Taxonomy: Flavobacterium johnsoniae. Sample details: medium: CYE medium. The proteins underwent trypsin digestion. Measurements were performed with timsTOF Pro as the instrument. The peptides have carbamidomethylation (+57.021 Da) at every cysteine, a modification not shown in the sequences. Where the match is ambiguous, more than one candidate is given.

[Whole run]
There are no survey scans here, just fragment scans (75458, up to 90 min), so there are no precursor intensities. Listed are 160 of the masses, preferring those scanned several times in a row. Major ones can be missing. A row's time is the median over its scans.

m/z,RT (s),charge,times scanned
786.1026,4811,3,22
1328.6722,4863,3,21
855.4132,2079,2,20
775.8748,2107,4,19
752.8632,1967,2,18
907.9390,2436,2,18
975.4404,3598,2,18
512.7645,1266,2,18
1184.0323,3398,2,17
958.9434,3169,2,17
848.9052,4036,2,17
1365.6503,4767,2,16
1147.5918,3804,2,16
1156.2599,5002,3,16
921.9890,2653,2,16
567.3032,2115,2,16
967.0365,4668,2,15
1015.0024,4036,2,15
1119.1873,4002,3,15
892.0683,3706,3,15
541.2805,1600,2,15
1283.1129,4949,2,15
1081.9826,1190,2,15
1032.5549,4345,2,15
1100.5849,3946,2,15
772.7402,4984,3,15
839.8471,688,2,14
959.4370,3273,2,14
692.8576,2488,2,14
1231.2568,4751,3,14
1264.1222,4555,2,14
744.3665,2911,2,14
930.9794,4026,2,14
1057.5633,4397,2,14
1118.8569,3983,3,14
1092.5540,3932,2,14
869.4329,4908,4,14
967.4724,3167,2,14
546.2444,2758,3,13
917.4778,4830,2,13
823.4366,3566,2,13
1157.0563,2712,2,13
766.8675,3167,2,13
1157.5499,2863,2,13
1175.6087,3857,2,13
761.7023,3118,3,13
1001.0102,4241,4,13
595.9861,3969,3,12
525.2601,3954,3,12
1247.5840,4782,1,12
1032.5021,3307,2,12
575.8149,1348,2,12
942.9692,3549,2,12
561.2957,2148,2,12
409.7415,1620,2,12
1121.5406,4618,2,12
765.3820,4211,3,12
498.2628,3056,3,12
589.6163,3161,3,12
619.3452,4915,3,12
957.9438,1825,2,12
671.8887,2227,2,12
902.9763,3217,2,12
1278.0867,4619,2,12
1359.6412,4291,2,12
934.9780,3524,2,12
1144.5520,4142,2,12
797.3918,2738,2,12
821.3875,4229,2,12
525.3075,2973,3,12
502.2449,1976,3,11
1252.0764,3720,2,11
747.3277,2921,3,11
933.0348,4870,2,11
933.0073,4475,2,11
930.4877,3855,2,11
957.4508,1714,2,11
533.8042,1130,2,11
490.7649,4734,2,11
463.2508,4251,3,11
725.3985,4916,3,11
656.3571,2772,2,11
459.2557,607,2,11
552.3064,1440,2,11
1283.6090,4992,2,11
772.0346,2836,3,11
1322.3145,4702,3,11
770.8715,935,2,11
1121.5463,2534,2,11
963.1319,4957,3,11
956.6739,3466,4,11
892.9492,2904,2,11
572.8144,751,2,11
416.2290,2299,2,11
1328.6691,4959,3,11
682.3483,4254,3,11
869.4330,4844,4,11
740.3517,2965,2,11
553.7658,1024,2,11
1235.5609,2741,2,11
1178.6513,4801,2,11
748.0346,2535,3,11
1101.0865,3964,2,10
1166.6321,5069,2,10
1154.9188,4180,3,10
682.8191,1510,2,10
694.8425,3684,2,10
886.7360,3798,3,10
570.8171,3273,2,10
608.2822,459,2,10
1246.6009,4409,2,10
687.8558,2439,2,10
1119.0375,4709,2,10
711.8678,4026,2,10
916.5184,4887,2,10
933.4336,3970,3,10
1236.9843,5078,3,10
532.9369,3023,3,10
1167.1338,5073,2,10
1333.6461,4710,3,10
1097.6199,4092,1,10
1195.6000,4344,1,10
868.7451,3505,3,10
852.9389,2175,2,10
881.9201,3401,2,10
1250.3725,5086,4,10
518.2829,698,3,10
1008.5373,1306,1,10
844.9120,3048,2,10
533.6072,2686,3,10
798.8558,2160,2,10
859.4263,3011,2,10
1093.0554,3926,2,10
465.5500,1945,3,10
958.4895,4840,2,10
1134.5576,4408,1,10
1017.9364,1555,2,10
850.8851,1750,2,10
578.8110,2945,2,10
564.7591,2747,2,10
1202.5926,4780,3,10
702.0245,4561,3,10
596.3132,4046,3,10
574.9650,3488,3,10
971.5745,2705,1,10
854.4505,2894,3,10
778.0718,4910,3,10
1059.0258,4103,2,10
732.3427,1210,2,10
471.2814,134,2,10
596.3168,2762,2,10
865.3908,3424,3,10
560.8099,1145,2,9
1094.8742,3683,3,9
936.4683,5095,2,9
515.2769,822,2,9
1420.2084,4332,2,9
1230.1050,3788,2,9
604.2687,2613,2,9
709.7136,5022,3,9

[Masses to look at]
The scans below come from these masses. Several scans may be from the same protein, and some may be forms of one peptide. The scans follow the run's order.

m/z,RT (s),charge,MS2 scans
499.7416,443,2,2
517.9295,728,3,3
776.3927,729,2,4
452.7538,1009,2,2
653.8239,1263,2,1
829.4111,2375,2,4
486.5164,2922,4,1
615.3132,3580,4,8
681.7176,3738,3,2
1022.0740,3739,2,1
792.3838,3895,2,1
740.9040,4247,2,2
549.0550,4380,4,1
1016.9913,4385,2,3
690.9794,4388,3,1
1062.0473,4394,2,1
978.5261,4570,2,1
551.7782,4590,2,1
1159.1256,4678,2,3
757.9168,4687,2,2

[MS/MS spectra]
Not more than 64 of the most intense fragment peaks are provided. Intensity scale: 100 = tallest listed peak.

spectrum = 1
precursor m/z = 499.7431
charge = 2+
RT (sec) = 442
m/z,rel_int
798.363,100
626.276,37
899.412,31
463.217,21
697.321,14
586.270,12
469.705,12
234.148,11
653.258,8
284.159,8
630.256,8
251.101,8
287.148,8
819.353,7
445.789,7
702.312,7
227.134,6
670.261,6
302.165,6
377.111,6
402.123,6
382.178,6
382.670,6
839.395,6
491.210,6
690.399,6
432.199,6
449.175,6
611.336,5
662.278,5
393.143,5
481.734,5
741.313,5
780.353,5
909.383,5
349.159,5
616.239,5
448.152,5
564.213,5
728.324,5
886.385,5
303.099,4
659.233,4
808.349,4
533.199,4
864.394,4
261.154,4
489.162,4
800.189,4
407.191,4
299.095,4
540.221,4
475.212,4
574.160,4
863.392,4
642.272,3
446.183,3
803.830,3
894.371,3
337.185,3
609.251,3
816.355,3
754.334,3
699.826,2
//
Assignment: VTTAYNDSK (0.99)
Source protein: P-type Zn(2+) transporter (Fjoh_3344, A5FEL0)
Peak labels: 234.148 y2+, 284.159 b3-H2O+, 349.159 y6++, 393.143 internal-YND, 446.183 y4-NH3+, 463.217 y4+, 609.251 y5-NH3+, 626.276 y5+, 697.321 y6+, 780.353 y7-H2O+, 798.363 y7+, 899.412 y8+

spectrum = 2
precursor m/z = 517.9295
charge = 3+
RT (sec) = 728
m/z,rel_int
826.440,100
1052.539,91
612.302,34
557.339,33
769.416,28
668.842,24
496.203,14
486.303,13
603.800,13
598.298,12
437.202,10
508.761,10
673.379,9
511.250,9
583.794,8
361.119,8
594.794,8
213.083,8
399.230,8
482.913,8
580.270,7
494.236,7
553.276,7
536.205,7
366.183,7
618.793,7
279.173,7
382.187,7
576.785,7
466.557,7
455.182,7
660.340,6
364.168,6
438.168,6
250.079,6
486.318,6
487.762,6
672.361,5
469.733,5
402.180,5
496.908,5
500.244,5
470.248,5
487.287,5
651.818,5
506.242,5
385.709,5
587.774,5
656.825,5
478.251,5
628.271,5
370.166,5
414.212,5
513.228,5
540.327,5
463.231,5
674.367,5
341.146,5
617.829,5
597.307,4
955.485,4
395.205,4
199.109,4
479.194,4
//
Assignment: SQIGNPEGPDAPNKK (0.99)
Source protein: Fructose-bisphosphate aldolase (SAMN05444388_101478, A0A1M6QUP5)
Peak labels: 279.173 y5++, 341.146 internal-NPE, 469.733 y9-NH3++, 478.251 y9++, 486.303 y4+, 496.203 internal-PEGPD, 500.244 b5+, 557.339 y5+, 580.270 b6-NH3+, 583.794 y11++, 597.307 b6+, 603.800 y12-NH3++, 612.302 y12++, 660.340 y13-NH3++, 668.842 y13++, 672.361 y6+, 769.416 y7+, 826.440 y8+, 955.485 y9+, 1052.539 y10+

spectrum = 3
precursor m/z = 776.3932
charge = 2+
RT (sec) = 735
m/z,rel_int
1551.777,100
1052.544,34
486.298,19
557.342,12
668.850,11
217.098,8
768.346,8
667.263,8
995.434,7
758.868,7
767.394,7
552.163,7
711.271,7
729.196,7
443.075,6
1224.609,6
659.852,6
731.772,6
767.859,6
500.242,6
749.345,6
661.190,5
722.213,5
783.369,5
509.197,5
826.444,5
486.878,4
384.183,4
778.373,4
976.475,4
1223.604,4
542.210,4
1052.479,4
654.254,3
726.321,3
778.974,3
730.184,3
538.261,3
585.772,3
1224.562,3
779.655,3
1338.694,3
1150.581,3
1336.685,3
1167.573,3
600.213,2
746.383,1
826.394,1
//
Same neutral mass as scan 2, in a different charge state and at about the same time. The peaks in common include scan 2's b5+, y4+, y5+, y8+, y10+ and y13++.
Assignment: SQIGNPEGPDAPNKK (0.99)
Source protein: Fructose-bisphosphate aldolase (SAMN05444388_101478, A0A1M6QUP5)
Peak labels: 486.298 y4+, 500.242 b5+, 557.342 y5+, 659.852 y13-H2O++, 668.850 y13++, 767.394 prec-H2O++, 783.369 b8+, 826.444 y8+, 995.434 b10+, 1052.544 y10+, 1223.604 y12+, 1224.609 y12+ M+1, 1336.685 y13+, 1551.777 prec+

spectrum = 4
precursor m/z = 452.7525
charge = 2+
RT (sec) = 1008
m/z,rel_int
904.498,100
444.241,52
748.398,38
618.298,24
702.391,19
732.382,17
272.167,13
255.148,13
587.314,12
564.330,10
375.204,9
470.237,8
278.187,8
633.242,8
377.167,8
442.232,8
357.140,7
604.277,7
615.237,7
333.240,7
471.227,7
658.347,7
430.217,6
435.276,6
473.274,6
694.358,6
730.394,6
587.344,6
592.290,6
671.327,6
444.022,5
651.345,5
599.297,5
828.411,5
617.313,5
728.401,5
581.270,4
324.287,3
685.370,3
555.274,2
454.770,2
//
Assignment: RPSEFLR (0.98)
Source protein: Transcriptional regulator, HxlR family (SAMN05444388_105229, A0A1M7BJJ4)
Peak labels: 435.276 y3+, 444.241 prec-NH3++, 470.237 b4+, 599.297 b5-H2O+, 617.313 b5+, 651.345 y5+, 730.394 b6+, 748.398 y6+, 904.498 prec+

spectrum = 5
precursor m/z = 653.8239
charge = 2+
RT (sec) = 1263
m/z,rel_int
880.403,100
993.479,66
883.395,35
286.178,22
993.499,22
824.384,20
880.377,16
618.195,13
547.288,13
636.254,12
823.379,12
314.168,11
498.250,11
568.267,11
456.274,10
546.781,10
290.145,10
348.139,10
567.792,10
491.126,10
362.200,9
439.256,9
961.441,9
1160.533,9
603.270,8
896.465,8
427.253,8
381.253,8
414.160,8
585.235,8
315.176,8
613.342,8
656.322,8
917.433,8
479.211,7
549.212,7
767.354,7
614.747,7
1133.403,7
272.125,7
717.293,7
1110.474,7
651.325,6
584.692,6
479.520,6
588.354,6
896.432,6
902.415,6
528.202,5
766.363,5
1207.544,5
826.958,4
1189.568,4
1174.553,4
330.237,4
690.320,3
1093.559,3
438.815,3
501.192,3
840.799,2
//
Assignment: VDVIGGDTTSSQK (0.99)
Source protein: Thiamine-monophosphate kinase (thiL, A5FLT7)
Peak labels: 286.178 a3+, 314.168 b3+, 362.200 y3+, 427.253 b4+, 546.781 y11++, 651.325 y6+, 656.322 b7+, 766.363 y7+, 823.379 y8+, 880.403 y9+, 993.479 y10+, 1160.533 b12+, 1189.568 y12-H2O+

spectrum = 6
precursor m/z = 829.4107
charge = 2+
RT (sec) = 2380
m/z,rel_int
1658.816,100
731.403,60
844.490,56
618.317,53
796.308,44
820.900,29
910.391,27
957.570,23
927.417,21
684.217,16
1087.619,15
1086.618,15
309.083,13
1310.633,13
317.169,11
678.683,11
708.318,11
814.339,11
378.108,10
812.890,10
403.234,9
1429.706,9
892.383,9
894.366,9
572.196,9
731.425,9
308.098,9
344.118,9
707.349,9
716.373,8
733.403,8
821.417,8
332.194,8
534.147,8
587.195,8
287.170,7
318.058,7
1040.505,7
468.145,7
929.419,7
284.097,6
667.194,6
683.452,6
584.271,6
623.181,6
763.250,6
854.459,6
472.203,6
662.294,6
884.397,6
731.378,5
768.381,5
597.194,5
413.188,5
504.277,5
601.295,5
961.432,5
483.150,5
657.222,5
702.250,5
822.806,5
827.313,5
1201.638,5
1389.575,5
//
Assignment: NNNNDEIIINTANAK (0.99)
Source protein: DUF4834 domain-containing protein (SAMN05444388_105169, A0A1M7BNP5)
Peak labels: 332.194 y3+, 344.118 internal-NND, 403.234 y4+, 472.203 internal-NDEI, 504.277 y5+, 572.196 b5+, 601.295 y6-NH3+, 618.317 y6+, 684.217 b6-NH3+, 731.403 y7+, 796.308 b7-H2O+, 814.339 b7+, 820.900 prec-NH3++, 844.490 y8+, 910.391 b8-NH3+, 927.417 b8+, 957.570 y9+, 1040.505 b9+, 1086.618 y10+, 1087.619 y10+ M+1, 1201.638 y11+, 1429.706 y13+

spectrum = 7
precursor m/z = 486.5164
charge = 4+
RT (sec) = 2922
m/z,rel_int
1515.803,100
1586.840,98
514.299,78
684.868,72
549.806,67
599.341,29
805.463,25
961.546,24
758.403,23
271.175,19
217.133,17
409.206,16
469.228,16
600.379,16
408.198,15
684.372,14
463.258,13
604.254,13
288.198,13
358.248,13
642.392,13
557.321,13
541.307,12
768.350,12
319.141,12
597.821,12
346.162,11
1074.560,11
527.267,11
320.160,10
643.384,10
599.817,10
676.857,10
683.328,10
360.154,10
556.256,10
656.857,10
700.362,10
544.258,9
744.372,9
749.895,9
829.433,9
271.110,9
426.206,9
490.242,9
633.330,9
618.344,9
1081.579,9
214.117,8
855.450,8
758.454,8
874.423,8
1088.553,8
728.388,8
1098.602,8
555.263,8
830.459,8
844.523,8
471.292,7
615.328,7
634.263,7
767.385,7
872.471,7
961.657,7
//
Assignment: TIAAAFGNVHGVYKPGNVK (0.99)
Source protein: Fructose-bisphosphate aldolase (SAMN05444388_101478, A0A1M6QUP5)
Peak labels: 214.117 internal-NV, 319.141 internal-FGN, 320.160 internal-GVY, 408.198 internal-GNVH, 514.299 y5+, 549.806 y10++, 599.341 y11++, 642.392 y6+, 684.868 y13++, 749.895 y14-NH3++, 758.403 y14++, 805.463 y7+, 829.433 y16++, 961.546 y9+, 1081.579 y10-NH3+, 1098.602 y10+, 1515.803 y14+, 1586.840 y15+

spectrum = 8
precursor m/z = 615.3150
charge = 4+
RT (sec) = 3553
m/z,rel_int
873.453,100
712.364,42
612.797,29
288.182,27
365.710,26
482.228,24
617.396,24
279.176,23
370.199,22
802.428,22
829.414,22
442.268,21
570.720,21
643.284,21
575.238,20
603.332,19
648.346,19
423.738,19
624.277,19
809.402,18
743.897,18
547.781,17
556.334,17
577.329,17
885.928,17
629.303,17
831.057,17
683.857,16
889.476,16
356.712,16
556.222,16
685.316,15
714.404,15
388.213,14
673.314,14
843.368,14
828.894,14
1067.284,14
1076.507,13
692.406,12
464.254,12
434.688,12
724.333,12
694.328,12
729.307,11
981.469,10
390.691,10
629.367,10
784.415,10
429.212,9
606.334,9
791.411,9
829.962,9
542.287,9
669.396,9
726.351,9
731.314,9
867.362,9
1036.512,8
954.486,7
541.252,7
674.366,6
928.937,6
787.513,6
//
Assignment: HIHTLAEAYGATVILHTDHCAK (0.90)
Source protein: Fructose-bisphosphate aldolase (SAMN05444388_101478, A0A1M6QUP5)
Peak labels: 370.199 b3-H2O+, 388.213 b3+, 434.688 y7++, 482.228 y8-H2O++, 547.781 y9++, 731.314 y6+, 784.415 b7-H2O+, 802.428 b7+, 873.453 b8+, 928.937 y17++, 981.469 y8+, 1036.512 b9+

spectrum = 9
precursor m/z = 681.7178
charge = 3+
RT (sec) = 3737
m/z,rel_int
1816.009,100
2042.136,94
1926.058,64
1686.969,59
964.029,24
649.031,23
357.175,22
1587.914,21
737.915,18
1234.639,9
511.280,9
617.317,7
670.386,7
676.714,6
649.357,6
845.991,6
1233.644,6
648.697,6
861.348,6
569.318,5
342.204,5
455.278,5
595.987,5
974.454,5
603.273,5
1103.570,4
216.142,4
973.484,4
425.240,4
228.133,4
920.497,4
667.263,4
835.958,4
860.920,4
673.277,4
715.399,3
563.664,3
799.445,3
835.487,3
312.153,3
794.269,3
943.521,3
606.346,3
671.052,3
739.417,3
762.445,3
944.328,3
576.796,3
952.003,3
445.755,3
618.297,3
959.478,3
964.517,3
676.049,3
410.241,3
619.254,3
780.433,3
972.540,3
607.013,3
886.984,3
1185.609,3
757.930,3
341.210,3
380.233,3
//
Assignment: VQEVIIKPDFDKEEILK (0.99)
Source protein: P-type Zn(2+) transporter (Fjoh_3344, A5FEL0)
Peak labels: 228.133 b2+, 342.204 internal-EVI, 357.175 b3+, 380.233 y6++, 511.280 y8++, 569.318 b5+, 603.273 internal-PDFDK, 617.317 y10++, 648.697 y16+++, 676.049 prec-NH3+++, 737.915 y12++, 835.487 y14-NH3++, 964.029 y16-NH3++, 972.540 y16++, 1233.644 y10+, 1587.914 y13+, 1686.969 y14+, 1816.009 y15+, 1926.058 y16-H2O+

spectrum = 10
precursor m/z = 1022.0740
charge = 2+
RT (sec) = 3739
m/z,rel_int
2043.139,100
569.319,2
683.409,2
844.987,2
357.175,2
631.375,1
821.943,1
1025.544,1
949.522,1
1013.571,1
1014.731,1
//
Assignment: VQEVIIKPDFDKEEILK (0.60)
Source protein: P-type Zn(2+) transporter (Fjoh_3344, A5FEL0), if the peptide is right
Peak labels: 357.175 b3+, 569.319 b5+, 631.375 y5+, 1013.571 prec-NH3++, 2043.139 prec+

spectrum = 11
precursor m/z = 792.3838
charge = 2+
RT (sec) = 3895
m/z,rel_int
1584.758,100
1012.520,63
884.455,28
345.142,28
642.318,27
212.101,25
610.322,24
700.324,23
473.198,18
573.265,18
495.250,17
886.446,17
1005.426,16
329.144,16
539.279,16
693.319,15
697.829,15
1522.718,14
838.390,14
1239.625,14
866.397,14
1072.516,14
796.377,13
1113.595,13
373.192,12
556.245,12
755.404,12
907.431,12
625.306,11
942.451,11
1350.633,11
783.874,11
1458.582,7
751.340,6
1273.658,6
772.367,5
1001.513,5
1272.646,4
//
Assignment: ATGDQVQEIFNYAK (0.99)
Source protein: Fructose-bisphosphate aldolase (SAMN05444388_101478, A0A1M6QUP5)
Peak labels: 212.101 b3-H2O+, 345.142 b4+, 473.198 b5+, 495.250 y4+, 625.306 y5-NH3+, 642.318 y5+, 697.829 y12-NH3++, 700.324 b7+, 755.404 y6+, 783.874 prec-NH3++, 884.455 y7+, 942.451 b9+, 1012.520 y8+, 1072.516 b10-NH3+, 1239.625 y10+

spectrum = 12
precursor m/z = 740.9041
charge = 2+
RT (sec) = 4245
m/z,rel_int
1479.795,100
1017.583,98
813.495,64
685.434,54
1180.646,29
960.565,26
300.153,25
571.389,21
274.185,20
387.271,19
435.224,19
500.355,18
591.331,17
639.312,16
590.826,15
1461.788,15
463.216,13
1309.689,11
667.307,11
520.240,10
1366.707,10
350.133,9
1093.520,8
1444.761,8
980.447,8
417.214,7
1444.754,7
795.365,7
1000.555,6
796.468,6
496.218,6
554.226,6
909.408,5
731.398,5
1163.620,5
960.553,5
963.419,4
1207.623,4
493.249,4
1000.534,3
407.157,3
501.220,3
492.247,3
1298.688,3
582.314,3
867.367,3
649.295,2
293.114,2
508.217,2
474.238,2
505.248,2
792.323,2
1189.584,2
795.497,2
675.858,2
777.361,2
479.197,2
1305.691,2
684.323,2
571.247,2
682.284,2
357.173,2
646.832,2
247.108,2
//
Assignment: unknown
Some peaks fit a peptide that may have been co-isolated: LGEYGFQNALIVR (2+), giving 274.185 y2+, 300.153 b3+, 387.271 y3+, 463.216 b4+, 500.355 y4+, 520.240 b5+, 571.389 y5+, 667.307 b6+, 685.434 y6+, 795.365 b7+, 813.495 y7+, 909.408 b8+, 960.565 y8+, 980.447 b9+, 1017.583 y9+, 1180.646 y10+, 1305.691 b12+, 1309.689 y11+, 1366.707 y12+

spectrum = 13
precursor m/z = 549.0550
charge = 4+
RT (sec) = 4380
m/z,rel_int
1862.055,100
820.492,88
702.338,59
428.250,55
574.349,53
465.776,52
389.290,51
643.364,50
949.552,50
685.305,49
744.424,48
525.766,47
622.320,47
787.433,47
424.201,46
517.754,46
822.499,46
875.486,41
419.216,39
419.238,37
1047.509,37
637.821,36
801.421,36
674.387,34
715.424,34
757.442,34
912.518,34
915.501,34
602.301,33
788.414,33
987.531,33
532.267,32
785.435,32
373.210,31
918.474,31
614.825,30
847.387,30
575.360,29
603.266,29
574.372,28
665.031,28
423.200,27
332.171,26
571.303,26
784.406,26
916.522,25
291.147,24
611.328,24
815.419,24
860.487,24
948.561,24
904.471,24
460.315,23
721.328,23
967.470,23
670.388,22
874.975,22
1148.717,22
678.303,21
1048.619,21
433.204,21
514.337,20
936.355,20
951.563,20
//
Assignment: VTMLSGDKTNVVQFVADKLK (0.90)
Source protein: P-type Zn(2+) transporter (Fjoh_3344, A5FEL0)
Peak labels: 428.250 internal-ADKL, 465.776 y8-H2O++, 574.349 y5+, 614.825 b12-NH3++, 665.031 y18+++, 801.421 b15-H2O++, 820.492 y7+, 874.975 y16++, 948.561 y8+, 1047.509 b10+, 1862.055 y17+

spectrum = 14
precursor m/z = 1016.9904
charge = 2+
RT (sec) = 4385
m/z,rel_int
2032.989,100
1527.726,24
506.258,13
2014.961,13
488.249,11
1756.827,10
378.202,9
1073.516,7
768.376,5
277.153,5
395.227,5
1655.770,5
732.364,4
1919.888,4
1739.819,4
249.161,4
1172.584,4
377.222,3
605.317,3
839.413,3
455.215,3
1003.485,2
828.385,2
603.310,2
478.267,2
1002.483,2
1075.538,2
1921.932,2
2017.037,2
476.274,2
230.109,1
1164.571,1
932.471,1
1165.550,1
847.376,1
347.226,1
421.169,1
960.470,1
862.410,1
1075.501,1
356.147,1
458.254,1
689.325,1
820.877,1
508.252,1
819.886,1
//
Assignment: LYTQPEEVAYAYEELSK (0.99)
Source protein: Fructose-bisphosphate aldolase (SAMN05444388_101478, A0A1M6QUP5)
Peak labels: 249.161 a2+, 277.153 b2+, 347.226 y3+, 356.147 internal-PEE, 378.202 b3+, 455.215 internal-PEEV, 458.254 y4-H2O+, 476.274 y4+, 478.267 a4+, 488.249 b4-H2O+, 506.258 b4+, 603.310 b5+, 605.317 y5+, 732.364 b6+, 768.376 y6+, 819.886 y14-NH3++, 828.385 y14++, 839.413 y7+, 932.471 a8+, 960.470 b8+, 1002.483 y8+, 1003.485 y8+ M+1, 1073.516 y9+, 1172.584 y10+, 1527.726 y13+, 1655.770 y14+, 1739.819 y15-NH3+, 1756.827 y15+, 1919.888 y16+

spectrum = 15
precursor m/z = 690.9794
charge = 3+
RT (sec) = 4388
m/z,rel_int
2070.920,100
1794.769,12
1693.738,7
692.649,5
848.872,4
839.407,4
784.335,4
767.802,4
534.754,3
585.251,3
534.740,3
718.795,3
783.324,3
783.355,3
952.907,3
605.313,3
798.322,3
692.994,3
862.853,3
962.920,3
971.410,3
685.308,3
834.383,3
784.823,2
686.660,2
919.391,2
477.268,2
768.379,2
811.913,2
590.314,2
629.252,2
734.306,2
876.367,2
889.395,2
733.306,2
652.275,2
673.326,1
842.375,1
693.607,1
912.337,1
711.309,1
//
Assignment: LYTQPEEVAYAYEELSK + a calcium ion in place of two protons (+37.947 Da) (site open) (0.40)
Source protein: Fructose-bisphosphate aldolase (SAMN05444388_101478, A0A1M6QUP5), if the peptide is right
Peak labels: 605.313 y5+, 685.308 prec-NH3+++, 768.379 y6+, 783.324 y13++, 839.407 y7+, 889.395 y15-NH3++, 1693.738 y14+, 1794.769 y15+, 2070.920 prec+

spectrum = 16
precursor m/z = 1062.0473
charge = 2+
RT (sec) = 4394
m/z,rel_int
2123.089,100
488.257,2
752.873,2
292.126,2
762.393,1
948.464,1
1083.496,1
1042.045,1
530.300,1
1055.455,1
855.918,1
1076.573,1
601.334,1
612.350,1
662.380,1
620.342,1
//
Assignment: AGYLTIADEIKADAQETVSK (0.90)
Source protein: P-type Zn(2+) transporter (Fjoh_3344, A5FEL0)
Peak labels: 292.126 b3+, 488.257 b5-H2O+, 601.334 b6-H2O+, 752.873 y14++, 762.393 y7+, 948.464 y9+, 1076.573 y10+

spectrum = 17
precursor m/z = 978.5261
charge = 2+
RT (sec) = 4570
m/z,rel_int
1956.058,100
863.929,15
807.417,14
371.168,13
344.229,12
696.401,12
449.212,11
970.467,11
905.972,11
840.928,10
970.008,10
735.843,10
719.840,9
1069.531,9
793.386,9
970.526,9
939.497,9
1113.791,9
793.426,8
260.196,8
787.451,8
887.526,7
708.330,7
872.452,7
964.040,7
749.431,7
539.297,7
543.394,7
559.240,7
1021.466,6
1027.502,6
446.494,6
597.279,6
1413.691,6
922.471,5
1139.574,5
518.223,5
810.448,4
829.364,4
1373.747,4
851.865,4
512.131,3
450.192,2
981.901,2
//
Assignment: VLNQQLNEMVEDGILIK (0.99)
Source protein: Transcriptional regulator, HxlR family (SAMN05444388_105229, A0A1M7BJJ4)
Peak labels: 260.196 y2+, 371.168 internal-NQQ, 543.394 y5+, 696.401 b6+, 787.451 y7+, 793.426 b7-NH3+, 810.448 b7+, 863.929 y15-NH3++, 872.452 y15++, 922.471 b8-NH3+, 939.497 b8+, 970.008 prec-NH3++, 1373.747 y12+, 1413.691 b12+, 1956.058 prec+

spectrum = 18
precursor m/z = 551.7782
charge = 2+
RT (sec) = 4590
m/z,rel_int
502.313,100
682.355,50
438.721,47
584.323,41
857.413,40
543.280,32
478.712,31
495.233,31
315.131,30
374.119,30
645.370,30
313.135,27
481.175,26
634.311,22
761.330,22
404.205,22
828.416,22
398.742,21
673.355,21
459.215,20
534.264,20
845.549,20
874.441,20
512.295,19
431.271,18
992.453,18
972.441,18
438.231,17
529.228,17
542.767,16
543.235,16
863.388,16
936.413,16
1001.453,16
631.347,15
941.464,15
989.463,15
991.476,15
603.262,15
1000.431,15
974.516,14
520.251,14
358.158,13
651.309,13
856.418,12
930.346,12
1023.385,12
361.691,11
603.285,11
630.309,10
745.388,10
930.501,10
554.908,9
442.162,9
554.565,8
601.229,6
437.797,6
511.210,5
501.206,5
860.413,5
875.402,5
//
Assignment: unidentified

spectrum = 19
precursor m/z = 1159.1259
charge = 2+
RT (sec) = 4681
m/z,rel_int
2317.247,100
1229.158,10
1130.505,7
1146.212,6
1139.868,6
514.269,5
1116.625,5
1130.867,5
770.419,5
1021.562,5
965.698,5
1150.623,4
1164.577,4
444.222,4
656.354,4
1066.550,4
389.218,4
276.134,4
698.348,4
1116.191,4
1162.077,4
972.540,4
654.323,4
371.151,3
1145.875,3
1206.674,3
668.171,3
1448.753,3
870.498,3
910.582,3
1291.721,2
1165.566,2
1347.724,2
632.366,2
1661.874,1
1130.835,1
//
Assignment: GFALPAVNVTGSSTINGVLETAAK (0.90)
Source protein: Fructose-bisphosphate aldolase (SAMN05444388_101478, A0A1M6QUP5)
Peak labels: 276.134 b3+, 389.218 b4+, 632.366 y6+, 770.419 b8+, 1021.562 y21++, 1116.625 y11+, 1150.623 prec-NH3++, 1347.724 y14+, 1448.753 y15+, 1661.874 y17+, 2317.247 prec+

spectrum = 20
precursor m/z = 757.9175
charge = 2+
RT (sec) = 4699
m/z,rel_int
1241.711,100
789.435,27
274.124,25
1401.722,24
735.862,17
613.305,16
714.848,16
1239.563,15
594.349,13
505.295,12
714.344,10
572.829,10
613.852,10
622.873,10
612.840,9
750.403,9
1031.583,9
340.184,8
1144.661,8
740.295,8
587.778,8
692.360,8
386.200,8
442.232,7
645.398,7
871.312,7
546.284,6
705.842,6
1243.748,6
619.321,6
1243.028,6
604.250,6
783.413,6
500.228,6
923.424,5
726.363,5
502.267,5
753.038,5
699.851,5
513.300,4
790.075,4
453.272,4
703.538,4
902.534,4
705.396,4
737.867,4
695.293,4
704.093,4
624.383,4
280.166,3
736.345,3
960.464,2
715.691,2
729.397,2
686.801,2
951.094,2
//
Assignment: ICPLEIAVNTISGK (0.99)
Source protein: Transcriptional regulator, HxlR family (SAMN05444388_105229, A0A1M7BJJ4)
Peak labels: 274.124 b2+, 453.272 internal-PLEI, 505.295 y5+, 572.829 y11++, 612.840 y12-NH3++, 613.305 b5+, 692.360 y13-H2O++, 789.435 y8+, 902.534 y9+, 1031.583 y10+, 1144.661 y11+, 1241.711 y12+, 1401.722 y13+

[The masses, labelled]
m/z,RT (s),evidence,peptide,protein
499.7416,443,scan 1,VTTAYNDSK,P-type Zn(2+) transporter (A5FEL0)
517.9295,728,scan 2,SQIGNPEGPDAPNKK,Fructose-bisphosphate aldolase (A0A1M6QUP5)
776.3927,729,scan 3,SQIGNPEGPDAPNKK,Fructose-bisphosphate aldolase (A0A1M6QUP5)
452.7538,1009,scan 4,RPSEFLR,"Transcriptional regulator, HxlR family (A0A1M7BJJ4)"
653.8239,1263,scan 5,VDVIGGDTTSSQK,thiL
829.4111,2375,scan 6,NNNNDEIIINTANAK,DUF4834 domain-containing protein (A0A1M7BNP5)
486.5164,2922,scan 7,TIAAAFGNVHGVYKPGNVK,Fructose-bisphosphate aldolase (A0A1M6QUP5)
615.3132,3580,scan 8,HIHTLAEAYGATVILHTDHCAK,Fructose-bisphosphate aldolase (A0A1M6QUP5)
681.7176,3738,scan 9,VQEVIIKPDFDKEEILK,P-type Zn(2+) transporter (A5FEL0)
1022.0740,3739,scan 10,VQEVIIKPDFDKEEILK (uncertain),"P-type Zn(2+) transporter (A5FEL0), if the peptide is right"
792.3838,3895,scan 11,ATGDQVQEIFNYAK,Fructose-bisphosphate aldolase (A0A1M6QUP5)
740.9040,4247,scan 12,unlabelled,-
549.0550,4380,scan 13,VTMLSGDKTNVVQFVADKLK,P-type Zn(2+) transporter (A5FEL0)
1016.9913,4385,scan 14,LYTQPEEVAYAYEELSK,Fructose-bisphosphate aldolase (A0A1M6QUP5)
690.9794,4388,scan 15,"LYTQPEEVAYAYEELSK, carrying a calcium ion in place of two protons (+37.947 Da) at an undetermined site (only a guess)","Fructose-bisphosphate aldolase (A0A1M6QUP5), if the peptide is right"
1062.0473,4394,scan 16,AGYLTIADEIKADAQETVSK,P-type Zn(2+) transporter (A5FEL0)
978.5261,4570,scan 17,VLNQQLNEMVEDGILIK,"Transcriptional regulator, HxlR family (A0A1M7BJJ4)"
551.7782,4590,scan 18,unlabelled,-
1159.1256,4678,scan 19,GFALPAVNVTGSSTINGVLETAAK,Fructose-bisphosphate aldolase (A0A1M6QUP5)
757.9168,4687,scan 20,ICPLEIAVNTISGK,"Transcriptional regulator, HxlR family (A0A1M7BJJ4)"

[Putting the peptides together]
- Scans 1, 9, 13 and 16: 4 peptides of P-type Zn(2+) transporter (Fjoh_3344, A5FEL0). These scans cover residues 245-253, 377-393, 479-498 and 506-525 of its 663 residues. Scan 10 may belong here too.
- Scans 2, 3, 7, 8, 11, 14 and 19: 6 peptides of Fructose-bisphosphate aldolase (SAMN05444388_101478, A0A1M6QUP5). These scans cover residues 10-23, 26-49, 89-110, 192-208, 214-232 and 309-323 of its 355 residues. Scan 15 may belong here too.
- Scans 4, 17 and 20: 3 peptides of Transcriptional regulator, HxlR family (SAMN05444388_105229, A0A1M7BJJ4). These scans cover residues 12-25, 40-46 and 55-71 of its 116 residues.